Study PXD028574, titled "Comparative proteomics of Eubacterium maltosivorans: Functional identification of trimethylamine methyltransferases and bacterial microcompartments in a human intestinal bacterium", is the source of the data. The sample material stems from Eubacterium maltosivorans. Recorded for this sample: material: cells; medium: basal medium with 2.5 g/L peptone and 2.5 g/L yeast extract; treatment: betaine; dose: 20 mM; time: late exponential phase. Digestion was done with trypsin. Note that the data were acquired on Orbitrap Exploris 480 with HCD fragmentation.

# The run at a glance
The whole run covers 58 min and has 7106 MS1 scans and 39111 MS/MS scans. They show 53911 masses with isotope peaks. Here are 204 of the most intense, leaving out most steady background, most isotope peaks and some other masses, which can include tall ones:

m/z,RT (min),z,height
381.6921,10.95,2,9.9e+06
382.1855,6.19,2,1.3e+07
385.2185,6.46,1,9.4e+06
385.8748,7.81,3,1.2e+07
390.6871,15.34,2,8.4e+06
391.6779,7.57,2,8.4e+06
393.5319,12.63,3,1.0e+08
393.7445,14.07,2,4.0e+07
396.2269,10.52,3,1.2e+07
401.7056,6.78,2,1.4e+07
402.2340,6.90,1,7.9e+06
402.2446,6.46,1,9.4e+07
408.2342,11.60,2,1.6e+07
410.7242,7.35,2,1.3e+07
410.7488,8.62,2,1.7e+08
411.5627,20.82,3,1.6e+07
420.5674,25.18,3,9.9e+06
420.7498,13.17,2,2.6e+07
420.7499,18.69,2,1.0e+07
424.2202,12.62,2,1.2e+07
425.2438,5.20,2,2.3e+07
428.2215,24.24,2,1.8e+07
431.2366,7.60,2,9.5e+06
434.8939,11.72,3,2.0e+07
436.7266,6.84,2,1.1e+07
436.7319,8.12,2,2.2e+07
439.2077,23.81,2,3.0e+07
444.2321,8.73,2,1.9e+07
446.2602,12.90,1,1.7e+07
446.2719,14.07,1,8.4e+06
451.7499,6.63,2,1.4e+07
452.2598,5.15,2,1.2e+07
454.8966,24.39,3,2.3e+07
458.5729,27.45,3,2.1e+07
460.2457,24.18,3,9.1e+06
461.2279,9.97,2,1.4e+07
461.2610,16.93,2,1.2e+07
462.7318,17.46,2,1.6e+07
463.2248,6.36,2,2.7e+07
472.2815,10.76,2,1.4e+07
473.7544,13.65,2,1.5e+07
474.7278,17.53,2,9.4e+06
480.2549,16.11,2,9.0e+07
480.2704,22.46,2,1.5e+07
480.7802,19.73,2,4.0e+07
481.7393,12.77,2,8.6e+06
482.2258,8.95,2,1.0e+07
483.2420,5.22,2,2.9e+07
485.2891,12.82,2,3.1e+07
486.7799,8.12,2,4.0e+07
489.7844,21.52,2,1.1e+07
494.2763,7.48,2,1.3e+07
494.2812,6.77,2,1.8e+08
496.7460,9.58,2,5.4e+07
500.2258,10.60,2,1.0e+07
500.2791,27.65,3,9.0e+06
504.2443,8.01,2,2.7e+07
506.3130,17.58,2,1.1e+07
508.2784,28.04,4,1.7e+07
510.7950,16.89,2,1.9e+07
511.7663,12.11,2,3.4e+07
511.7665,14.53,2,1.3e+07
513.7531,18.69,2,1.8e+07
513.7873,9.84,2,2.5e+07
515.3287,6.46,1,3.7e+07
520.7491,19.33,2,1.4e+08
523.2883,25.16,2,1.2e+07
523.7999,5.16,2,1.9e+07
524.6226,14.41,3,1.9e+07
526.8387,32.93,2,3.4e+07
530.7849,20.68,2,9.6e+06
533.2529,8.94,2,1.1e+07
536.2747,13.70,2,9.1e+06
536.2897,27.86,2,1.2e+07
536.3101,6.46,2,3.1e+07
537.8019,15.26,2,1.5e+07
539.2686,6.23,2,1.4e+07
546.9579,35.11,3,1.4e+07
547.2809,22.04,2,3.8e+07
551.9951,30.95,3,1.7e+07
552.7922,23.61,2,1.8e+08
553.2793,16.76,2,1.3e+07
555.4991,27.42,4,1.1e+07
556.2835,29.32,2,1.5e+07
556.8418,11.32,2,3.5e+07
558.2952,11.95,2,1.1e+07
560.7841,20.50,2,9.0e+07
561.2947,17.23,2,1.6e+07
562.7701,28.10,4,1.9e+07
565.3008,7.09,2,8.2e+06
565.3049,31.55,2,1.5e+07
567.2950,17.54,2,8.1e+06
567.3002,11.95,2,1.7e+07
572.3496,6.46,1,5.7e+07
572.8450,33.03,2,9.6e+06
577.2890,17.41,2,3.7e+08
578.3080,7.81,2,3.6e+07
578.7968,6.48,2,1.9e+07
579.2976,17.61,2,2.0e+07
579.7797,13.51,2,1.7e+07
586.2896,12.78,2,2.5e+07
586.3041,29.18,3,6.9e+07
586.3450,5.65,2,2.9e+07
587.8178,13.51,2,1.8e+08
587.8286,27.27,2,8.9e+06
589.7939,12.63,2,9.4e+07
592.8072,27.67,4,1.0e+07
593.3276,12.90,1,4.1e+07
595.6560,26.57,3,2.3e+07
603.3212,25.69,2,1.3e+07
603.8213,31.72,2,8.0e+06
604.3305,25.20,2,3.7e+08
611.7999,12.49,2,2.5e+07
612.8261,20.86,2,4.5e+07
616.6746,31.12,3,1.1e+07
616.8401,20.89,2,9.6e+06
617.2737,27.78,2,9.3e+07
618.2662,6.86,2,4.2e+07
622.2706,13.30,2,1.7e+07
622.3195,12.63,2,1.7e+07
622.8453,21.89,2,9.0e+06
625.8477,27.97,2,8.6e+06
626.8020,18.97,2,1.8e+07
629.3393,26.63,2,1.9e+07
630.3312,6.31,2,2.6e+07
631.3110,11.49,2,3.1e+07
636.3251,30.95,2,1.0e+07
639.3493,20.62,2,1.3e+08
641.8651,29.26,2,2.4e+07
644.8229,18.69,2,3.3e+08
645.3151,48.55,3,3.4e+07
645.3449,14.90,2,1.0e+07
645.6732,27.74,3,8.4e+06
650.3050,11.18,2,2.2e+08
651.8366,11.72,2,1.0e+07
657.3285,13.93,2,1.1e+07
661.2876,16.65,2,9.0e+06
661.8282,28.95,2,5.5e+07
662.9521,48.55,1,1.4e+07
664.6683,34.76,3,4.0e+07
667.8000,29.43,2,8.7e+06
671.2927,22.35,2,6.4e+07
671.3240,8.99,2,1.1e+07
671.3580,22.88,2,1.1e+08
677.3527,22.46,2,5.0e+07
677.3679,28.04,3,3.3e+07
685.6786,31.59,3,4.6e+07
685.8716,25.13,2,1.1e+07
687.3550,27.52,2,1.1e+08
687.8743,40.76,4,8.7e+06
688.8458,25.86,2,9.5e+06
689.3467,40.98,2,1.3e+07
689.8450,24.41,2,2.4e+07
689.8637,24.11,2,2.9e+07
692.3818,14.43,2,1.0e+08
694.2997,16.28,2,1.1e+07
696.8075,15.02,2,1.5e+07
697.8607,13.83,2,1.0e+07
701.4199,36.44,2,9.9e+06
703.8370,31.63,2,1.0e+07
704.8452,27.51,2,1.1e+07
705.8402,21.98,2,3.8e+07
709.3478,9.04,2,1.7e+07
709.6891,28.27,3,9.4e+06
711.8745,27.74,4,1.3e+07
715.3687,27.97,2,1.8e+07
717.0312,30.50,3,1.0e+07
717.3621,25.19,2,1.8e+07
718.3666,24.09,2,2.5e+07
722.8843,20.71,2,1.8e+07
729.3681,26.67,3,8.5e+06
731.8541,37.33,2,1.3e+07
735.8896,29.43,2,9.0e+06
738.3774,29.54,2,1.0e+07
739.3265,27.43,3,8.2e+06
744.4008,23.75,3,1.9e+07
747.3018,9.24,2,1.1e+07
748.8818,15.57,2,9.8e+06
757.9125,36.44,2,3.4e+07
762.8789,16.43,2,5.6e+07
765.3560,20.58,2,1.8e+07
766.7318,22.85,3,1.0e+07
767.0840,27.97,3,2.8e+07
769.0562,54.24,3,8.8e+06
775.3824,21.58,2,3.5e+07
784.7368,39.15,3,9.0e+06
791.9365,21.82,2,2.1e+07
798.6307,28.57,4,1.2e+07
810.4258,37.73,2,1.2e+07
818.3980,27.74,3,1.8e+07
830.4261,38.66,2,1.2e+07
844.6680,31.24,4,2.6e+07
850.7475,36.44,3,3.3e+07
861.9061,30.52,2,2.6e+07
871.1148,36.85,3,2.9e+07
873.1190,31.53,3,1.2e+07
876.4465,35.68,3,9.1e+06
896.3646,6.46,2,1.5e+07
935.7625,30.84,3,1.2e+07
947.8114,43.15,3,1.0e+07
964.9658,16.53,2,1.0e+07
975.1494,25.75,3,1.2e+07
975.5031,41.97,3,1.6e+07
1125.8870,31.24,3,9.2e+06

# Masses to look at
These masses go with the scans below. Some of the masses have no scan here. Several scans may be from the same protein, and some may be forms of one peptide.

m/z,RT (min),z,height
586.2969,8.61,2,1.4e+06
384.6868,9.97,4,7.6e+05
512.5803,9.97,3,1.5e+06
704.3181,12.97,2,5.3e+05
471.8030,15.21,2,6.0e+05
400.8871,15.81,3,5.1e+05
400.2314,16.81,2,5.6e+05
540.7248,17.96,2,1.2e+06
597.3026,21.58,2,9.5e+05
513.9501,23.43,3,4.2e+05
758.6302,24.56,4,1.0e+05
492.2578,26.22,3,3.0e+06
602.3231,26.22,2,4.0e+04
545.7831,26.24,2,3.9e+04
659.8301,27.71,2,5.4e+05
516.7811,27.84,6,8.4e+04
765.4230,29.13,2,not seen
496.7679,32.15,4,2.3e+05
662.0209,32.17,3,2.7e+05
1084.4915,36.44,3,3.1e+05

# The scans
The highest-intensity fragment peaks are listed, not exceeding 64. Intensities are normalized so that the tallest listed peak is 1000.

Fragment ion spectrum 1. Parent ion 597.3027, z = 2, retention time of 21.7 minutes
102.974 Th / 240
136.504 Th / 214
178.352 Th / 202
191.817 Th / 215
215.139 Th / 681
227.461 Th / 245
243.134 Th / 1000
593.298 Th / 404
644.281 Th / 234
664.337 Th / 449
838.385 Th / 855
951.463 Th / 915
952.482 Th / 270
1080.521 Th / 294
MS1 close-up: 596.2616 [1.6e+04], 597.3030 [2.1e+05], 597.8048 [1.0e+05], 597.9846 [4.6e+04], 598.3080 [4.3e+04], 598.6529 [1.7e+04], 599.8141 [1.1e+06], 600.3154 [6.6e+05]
Peptide call: IELC[Propionamide]AFNGQK (confidence 90%)
Peak annotations: {"243.134": "b2", "951.463": "y8", "838.385": "y7", "215.139": "a2", "664.337": "y6", "593.298": "y5", "1080.521": "y9"}

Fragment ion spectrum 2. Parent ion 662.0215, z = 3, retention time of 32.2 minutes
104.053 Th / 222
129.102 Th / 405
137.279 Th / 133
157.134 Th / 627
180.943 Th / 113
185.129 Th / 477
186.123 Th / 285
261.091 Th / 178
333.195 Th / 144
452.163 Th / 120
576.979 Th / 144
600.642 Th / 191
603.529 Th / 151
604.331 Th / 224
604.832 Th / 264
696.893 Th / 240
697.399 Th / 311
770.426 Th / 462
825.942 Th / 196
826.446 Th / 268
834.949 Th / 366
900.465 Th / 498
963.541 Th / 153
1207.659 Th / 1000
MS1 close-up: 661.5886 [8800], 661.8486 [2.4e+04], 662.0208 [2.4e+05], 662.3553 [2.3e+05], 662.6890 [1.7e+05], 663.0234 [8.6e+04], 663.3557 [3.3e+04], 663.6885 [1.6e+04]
Peptide call: ALMEFGKPFGTQNFLKR (confidence 90%)
Peak annotations: {"1207.659": "y10", "157.134": "a2", "900.465": "y15^2+", "185.129": "b2", "770.426": "y13^2+", "834.949": "y14^2+", "697.399": "y12^2+ 13C", "186.123": "internal GK", "826.446": "y14-NH3^2+", "604.832": "y10^2+ 13C", "696.893": "y12^2+", "604.331": "y10^2+", "104.053": "imm. M", "825.942": "y14-H2O^2+", "261.091": "internal ME", "963.541": "y8", "333.195": "internal FGK"}

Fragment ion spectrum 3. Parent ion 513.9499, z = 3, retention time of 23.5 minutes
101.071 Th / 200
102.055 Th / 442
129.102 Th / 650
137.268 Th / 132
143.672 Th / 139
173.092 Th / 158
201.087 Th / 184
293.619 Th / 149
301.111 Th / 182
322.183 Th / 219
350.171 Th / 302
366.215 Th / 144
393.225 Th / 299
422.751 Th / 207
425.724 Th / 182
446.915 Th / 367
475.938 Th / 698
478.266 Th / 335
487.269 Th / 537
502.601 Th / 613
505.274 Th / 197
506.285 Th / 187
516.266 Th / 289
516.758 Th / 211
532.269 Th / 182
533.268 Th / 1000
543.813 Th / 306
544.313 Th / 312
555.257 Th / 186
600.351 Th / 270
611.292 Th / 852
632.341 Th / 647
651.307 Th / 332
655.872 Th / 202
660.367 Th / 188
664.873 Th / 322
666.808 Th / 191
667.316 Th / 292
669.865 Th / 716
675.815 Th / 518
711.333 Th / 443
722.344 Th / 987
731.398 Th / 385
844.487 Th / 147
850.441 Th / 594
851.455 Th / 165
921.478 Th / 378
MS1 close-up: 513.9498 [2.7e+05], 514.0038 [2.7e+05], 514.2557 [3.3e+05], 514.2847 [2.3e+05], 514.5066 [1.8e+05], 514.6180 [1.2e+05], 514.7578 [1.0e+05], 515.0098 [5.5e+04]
Peptide call: NPELIELAKEQGAK (confidence 99%)
Peak annotations: {"475.938": "y13^3+", "129.102": "y1-H2O", "487.269": "y9^2+", "102.055": "imm. E", "731.398": "y7", "478.266": "y9-H2O^2+", "664.873": "y12^2+", "544.313": "y10^2+ 13C", "543.813": "y10^2+", "600.351": "y11^2+", "422.751": "y8^2+", "655.872": "y12-H2O^2+", "101.071": "imm. Q", "660.367": "y6", "532.269": "y5", "844.487": "y8"}
Looks chimeric with: KFDAAVAEGDQAKAEEAFR, charge 4, m/z 514.00; its peaks: y3 393.225, b5 533.268, b6 632.341, y5 651.307, y6 722.344, y7 850.441, y8 921.478

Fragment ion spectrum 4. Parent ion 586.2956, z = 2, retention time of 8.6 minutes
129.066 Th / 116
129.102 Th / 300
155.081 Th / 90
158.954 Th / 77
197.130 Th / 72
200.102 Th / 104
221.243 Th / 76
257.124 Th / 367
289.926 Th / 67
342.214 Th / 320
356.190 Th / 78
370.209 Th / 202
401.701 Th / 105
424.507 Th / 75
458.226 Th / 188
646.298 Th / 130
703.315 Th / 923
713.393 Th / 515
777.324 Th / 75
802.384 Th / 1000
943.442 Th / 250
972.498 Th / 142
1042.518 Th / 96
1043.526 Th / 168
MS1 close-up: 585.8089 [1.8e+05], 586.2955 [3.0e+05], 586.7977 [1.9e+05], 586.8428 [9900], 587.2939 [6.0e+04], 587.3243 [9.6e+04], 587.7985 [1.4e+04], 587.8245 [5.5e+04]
Peptide call: GAAGIVGC[Propionamide]NNPK (confidence 70%); else something unlisted (confidence 30%)
Peak annotations: {"802.384": "y7", "703.315": "y6", "257.124": "b4", "342.214": "a5", "129.102": "y1-H2O", "370.209": "b5", "1043.526": "y10", "972.498": "y9", "646.298": "y5", "129.066": "b2", "401.701": "y7^2+", "200.102": "b3"}

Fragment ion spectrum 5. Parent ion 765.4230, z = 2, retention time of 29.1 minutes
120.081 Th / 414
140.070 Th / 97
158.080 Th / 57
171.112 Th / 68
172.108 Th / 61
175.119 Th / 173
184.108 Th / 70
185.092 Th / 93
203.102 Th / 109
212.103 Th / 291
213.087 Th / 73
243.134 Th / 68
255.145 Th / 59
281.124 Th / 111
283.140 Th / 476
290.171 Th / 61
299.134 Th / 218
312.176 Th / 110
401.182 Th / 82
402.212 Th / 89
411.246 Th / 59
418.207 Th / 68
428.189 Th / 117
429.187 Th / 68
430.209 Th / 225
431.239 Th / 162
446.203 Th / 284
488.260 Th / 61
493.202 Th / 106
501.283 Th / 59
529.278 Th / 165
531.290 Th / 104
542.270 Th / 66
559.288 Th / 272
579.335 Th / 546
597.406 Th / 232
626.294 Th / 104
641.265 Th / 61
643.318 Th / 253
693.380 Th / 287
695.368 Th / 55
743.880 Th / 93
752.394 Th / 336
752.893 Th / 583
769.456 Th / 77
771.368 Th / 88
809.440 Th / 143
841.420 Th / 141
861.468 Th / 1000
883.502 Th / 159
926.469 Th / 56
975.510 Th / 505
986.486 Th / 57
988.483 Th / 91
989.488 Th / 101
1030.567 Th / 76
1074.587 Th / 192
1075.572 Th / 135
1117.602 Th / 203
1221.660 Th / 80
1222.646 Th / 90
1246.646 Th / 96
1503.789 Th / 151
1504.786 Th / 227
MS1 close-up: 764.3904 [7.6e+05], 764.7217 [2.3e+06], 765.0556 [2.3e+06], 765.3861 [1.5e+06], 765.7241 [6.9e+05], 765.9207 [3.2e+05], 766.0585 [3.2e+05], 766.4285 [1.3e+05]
Peptide call: AVIESFNGDPVIIR (confidence 90%)
Peak annotations: {"120.081": "imm. F", "597.406": "y5", "1117.602": "y10", "175.119": "y1", "883.502": "y8", "1246.646": "y11", "769.456": "y7", "1030.567": "y9", "171.112": "b2"}
Looks chimeric with: ETPNSFIPGQFVNPANPAVHR, charge 3, m/z 764.72; its peaks: y2 312.176, y3 411.246, y5 579.335, y6 693.380, y8 861.468, y9 975.510, y10 1074.587, y14 1503.789

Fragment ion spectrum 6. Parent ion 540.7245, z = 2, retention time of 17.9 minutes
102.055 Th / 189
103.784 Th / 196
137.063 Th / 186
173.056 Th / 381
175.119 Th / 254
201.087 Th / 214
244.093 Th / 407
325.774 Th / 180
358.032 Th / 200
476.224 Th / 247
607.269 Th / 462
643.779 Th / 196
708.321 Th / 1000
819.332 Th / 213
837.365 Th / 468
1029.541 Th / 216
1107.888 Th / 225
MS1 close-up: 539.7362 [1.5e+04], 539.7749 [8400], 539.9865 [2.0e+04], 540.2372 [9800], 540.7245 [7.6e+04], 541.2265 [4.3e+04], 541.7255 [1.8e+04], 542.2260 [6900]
Peptide call: DGAETMWDR (confidence 99%)
Peak annotations: {"708.321": "y5", "837.365": "y6", "607.269": "y4", "244.093": "b3", "173.056": "b2", "175.119": "y1", "476.224": "y3", "201.087": "internal AE", "819.332": "y6-H2O", "102.055": "imm. E"}

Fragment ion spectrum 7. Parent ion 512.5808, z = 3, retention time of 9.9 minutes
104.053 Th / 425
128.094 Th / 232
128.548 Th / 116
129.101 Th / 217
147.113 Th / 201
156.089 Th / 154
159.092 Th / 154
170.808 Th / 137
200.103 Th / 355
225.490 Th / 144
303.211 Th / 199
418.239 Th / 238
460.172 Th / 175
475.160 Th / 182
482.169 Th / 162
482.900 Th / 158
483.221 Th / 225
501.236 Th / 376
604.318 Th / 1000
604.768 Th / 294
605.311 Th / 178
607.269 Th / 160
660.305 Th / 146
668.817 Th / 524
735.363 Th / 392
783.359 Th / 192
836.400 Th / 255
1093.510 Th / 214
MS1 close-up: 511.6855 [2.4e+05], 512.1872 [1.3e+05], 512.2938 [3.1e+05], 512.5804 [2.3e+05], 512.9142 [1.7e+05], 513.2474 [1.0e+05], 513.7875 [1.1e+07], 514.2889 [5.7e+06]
Peptide call: AQKDGAETMWDRK (confidence 99%)
Peak annotations: {"604.318": "y4", "668.817": "y11^2+", "104.053": "imm. M", "735.363": "y5", "200.103": "b2", "604.768": "y10^2+", "836.400": "y6", "418.239": "y3", "483.221": "y7^2+", "129.101": "y1-H2O", "1093.510": "y9", "147.113": "y1", "303.211": "y2", "783.359": "b8-H2O", "156.089": "b3-NH3^2+", "159.092": "imm. W", "660.305": "y11-NH3^2+"}

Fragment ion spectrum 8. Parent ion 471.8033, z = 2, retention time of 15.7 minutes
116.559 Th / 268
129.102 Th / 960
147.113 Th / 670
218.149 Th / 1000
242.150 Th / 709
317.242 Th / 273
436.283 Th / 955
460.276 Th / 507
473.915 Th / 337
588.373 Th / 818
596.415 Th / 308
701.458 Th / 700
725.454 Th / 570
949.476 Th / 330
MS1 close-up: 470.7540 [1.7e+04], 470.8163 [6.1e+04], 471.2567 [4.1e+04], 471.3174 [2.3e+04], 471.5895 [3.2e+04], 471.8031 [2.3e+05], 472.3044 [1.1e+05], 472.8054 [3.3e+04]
Peptide call: AGLLKLEAK (confidence 99%)
Peak annotations: {"218.149": "y2", "129.102": "y1-H2O", "436.283": "y8^2+", "588.373": "y5", "242.150": "b3", "701.458": "y6", "147.113": "y1", "725.454": "b7", "460.276": "y4", "596.415": "b6"}

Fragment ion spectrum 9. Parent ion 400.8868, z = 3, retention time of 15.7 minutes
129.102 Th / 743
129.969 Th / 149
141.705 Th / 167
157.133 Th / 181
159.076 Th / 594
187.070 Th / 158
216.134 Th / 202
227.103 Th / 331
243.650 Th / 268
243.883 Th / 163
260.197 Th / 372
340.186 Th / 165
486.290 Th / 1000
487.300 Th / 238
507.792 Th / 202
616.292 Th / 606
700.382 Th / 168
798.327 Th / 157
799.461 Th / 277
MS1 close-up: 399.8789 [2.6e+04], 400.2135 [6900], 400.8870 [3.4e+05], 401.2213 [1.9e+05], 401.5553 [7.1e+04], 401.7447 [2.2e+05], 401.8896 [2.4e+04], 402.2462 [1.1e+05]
Peptide call: DASKVDVPELK (confidence 99%)
Peak annotations: {"486.290": "y4", "129.102": "y1-H2O", "616.292": "b6", "159.076": "a2", "260.197": "y2", "227.103": "internal PE", "799.461": "y7", "243.650": "y4^2+", "216.134": "internal SK", "507.792": "y9^2+", "700.382": "y6", "340.186": "internal PEL", "187.070": "b2"}

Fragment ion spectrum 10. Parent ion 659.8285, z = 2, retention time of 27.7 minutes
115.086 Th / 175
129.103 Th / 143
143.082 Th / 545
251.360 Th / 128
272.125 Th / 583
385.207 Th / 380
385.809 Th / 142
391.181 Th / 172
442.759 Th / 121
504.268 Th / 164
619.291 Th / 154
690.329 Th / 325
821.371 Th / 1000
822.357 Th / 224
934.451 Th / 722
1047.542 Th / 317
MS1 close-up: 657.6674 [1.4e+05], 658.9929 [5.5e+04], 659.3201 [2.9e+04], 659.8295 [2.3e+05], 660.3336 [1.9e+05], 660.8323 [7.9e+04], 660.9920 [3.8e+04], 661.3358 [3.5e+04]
Peptide call: AAELIMADIEDK (confidence 99%)
Peak annotations: {"821.371": "y7", "934.451": "y8", "272.125": "b3", "143.082": "b2", "385.207": "b4", "690.329": "y6", "1047.542": "y9", "115.086": "a2", "391.181": "y3", "504.268": "y4", "619.291": "y5", "129.103": "y1-H2O"}

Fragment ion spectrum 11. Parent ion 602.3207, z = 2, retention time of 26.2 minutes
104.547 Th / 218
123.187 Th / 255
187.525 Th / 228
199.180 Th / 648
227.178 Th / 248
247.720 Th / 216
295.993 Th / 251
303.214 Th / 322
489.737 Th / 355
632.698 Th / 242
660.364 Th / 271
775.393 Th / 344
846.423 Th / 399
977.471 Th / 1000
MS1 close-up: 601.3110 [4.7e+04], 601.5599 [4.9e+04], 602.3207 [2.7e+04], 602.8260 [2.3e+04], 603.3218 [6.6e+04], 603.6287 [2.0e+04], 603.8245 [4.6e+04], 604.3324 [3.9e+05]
Peptide call: LIMADIEDKR (confidence 99%)
Peak annotations: {"977.471": "y8", "199.180": "a2", "846.423": "y7", "775.393": "y6", "303.214": "y2", "660.364": "y5", "227.178": "b2"}

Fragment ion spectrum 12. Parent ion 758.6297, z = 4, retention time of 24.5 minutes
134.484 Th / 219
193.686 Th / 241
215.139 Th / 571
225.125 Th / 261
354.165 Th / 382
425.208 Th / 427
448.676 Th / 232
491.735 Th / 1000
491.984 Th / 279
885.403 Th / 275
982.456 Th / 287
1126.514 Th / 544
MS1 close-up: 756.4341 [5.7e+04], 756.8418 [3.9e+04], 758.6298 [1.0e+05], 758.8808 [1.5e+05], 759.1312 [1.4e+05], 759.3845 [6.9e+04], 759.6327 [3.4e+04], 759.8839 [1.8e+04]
Peptide call: ELEAVTTDGHKVELVGNIGSPNDTDGVHK (confidence 60%); else something unlisted (confidence 40%)
Peak annotations: {"491.735": "y9^2+", "215.139": "a2", "1126.514": "y11", "425.208": "b4-H2O", "354.165": "b3-H2O", "982.456": "y9", "885.403": "y8", "225.125": "b2-H2O"}

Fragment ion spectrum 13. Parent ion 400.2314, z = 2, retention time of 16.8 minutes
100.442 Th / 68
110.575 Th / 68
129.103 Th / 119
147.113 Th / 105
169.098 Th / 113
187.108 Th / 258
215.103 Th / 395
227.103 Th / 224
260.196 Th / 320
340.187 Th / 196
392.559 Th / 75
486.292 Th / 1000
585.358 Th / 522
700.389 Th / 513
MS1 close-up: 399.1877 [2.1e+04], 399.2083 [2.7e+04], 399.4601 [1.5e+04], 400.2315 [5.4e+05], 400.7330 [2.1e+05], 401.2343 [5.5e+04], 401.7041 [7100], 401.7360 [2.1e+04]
Relative to scan 9, the neutral mass is about 401.19 Da lighter. The peaks in common include scan 9's y2, y4 and y6. Moved by the same mass: scan 9's b6 to 215.103 (b2 here).
Peptide call: VDVPELK (confidence 99%)
Peak annotations: {"486.292": "y4", "585.358": "y5", "700.389": "y6", "215.103": "b2", "260.196": "y2", "187.108": "a2", "227.103": "internal PE", "340.187": "internal PEL", "129.103": "y1-H2O", "147.113": "y1"}

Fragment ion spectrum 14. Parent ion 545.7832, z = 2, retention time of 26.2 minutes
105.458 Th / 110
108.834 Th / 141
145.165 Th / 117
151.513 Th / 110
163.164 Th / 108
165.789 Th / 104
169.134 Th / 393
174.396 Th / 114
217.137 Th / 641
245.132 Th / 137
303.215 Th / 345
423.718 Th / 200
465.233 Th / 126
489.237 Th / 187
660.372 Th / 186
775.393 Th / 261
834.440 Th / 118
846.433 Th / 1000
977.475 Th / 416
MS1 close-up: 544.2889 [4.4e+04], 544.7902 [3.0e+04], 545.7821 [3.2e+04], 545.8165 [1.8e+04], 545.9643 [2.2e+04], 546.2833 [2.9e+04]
Compared with scan 11, the neutral mass is about 113.08 Da lighter. The two peak together, so the shorter may have broken off the longer in the ion source. The peaks in common include scan 11's y2, y5, y6, y7 and y8.
Peptide call: IMADIEDKR (confidence 99%)
Peak annotations: {"846.433": "y7", "217.137": "a2", "977.475": "y8", "303.215": "y2", "775.393": "y6", "423.718": "y7^2+", "489.237": "y8^2+", "660.372": "y5", "245.132": "b2"}

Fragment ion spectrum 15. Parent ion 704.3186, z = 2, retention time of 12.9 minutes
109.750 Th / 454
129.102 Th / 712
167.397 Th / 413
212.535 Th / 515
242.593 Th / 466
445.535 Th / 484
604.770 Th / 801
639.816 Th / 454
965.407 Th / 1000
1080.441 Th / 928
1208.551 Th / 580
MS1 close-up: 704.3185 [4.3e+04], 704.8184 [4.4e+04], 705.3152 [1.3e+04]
Peptide call: AQKDGAETMWDR (confidence 90%)
Peak annotations: {"965.407": "y8", "1080.441": "y9", "604.770": "y10^2+", "1208.551": "y10"}

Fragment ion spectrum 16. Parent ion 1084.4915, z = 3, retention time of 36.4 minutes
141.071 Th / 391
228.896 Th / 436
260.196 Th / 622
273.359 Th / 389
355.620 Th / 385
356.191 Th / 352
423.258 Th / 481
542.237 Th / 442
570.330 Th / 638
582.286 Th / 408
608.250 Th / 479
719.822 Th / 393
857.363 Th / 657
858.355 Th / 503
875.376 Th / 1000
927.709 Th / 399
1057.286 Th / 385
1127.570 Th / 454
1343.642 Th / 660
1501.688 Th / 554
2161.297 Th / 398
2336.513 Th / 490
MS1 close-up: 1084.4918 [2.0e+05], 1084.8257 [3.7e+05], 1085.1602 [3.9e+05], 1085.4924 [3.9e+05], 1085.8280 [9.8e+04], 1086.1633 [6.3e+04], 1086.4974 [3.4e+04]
Peptide call: QHMLDSYPELQNMYSATDDNTQVFYLK (confidence 90%)
Peak annotations: {"875.376": "b7", "1343.642": "y11", "857.363": "b7-H2O", "570.330": "y4", "260.196": "y2", "423.258": "y3", "608.250": "b5-NH3", "1127.570": "y9", "582.286": "internal PELQN", "719.822": "b12-H2O^2+", "356.191": "internal LQN"}

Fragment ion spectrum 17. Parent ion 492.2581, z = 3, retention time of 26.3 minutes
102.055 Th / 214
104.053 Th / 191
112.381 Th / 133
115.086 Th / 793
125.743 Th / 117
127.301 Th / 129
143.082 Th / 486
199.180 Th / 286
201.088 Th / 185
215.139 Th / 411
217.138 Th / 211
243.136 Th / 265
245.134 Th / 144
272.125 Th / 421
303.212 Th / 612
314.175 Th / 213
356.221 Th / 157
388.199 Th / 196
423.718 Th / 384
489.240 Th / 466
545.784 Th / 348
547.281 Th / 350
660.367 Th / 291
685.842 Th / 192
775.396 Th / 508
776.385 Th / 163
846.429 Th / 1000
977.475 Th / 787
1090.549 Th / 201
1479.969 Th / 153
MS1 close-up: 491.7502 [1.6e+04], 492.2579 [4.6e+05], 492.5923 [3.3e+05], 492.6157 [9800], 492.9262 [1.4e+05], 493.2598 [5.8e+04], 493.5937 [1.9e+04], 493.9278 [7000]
Relative to scan 10, the neutral mass is about 156.11 Da heavier. Shared peaks include that scan's b2 and b3. Moved by the same mass: that scan's y3 to 547.281 (y4 here), y4 to 660.367 (y5 here), y5 to 775.396 (y6 here), y6 to 846.429 (y7 here), y7 to 977.475 (y8 here).
Peptide call: AAELIMADIEDKR (confidence 99%)
Peak annotations: {"846.429": "y7", "115.086": "a2", "977.475": "y8", "303.212": "y2", "775.396": "y6", "143.082": "b2", "489.240": "y8^2+", "272.125": "b3", "215.139": "internal EL-CO", "423.718": "y7^2+", "547.281": "y4", "545.784": "y9^2+", "660.367": "y5", "243.136": "internal EL", "102.055": "imm. E", "1090.549": "y9", "388.199": "y6^2+", "104.053": "imm. M", "201.088": "internal AE"}

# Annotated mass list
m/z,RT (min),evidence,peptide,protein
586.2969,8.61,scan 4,GAAGIVGC[Propionamide]NNPK (uncertain),"cooS, if the peptide is right"
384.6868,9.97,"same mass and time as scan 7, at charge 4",AQKDGAETMWDRK,cooS
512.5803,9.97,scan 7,AQKDGAETMWDRK,cooS
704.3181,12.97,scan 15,AQKDGAETMWDR,cooS
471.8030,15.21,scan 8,AGLLKLEAK,cooS
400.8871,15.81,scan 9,DASKVDVPELK,cooS
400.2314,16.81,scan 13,VDVPELK,cooS
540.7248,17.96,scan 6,DGAETMWDR,cooS
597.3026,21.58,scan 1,IELC[Propionamide]AFNGQK,NimC/NimA family protein (A0A2A5TGD0)
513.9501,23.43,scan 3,NPELIELAKEQGAK,cooS
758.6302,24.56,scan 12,ELEAVTTDGHKVELVGNIGSPNDTDGVHK (uncertain),"ptsP, if the peptide is right"
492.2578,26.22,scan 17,AAELIMADIEDKR,cooS
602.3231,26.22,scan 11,LIMADIEDKR,cooS
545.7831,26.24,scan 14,IMADIEDKR,cooS
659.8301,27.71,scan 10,AAELIMADIEDK,cooS
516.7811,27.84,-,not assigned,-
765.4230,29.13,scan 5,AVIESFNGDPVIIR,ptsP
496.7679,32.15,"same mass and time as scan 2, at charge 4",ALMEFGKPFGTQNFLKR,cooS
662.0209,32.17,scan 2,ALMEFGKPFGTQNFLKR,cooS
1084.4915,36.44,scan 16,QHMLDSYPELQNMYSATDDNTQVFYLK,NimC/NimA family protein (A0A2A5TGD0)

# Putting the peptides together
- Scans 1 and 16: 2 peptides of NimC/NimA family protein (CPZ25_004665, A0A2A5TGD0). These scans cover residues 59-68 and 86-112 of its 130 residues.
- Scans 2, 3, 6, 7, 8, 9, 10, 11, 13, 14, 15 and 17: 12 peptides of Carbon monoxide dehydrogenase (cooS, A0A4P9CC47). These scans cover residues 19-31, 149-165, 274-287, 391-401, 490-498 and 614-626 of its 631 residues. Scan 4 may belong here too.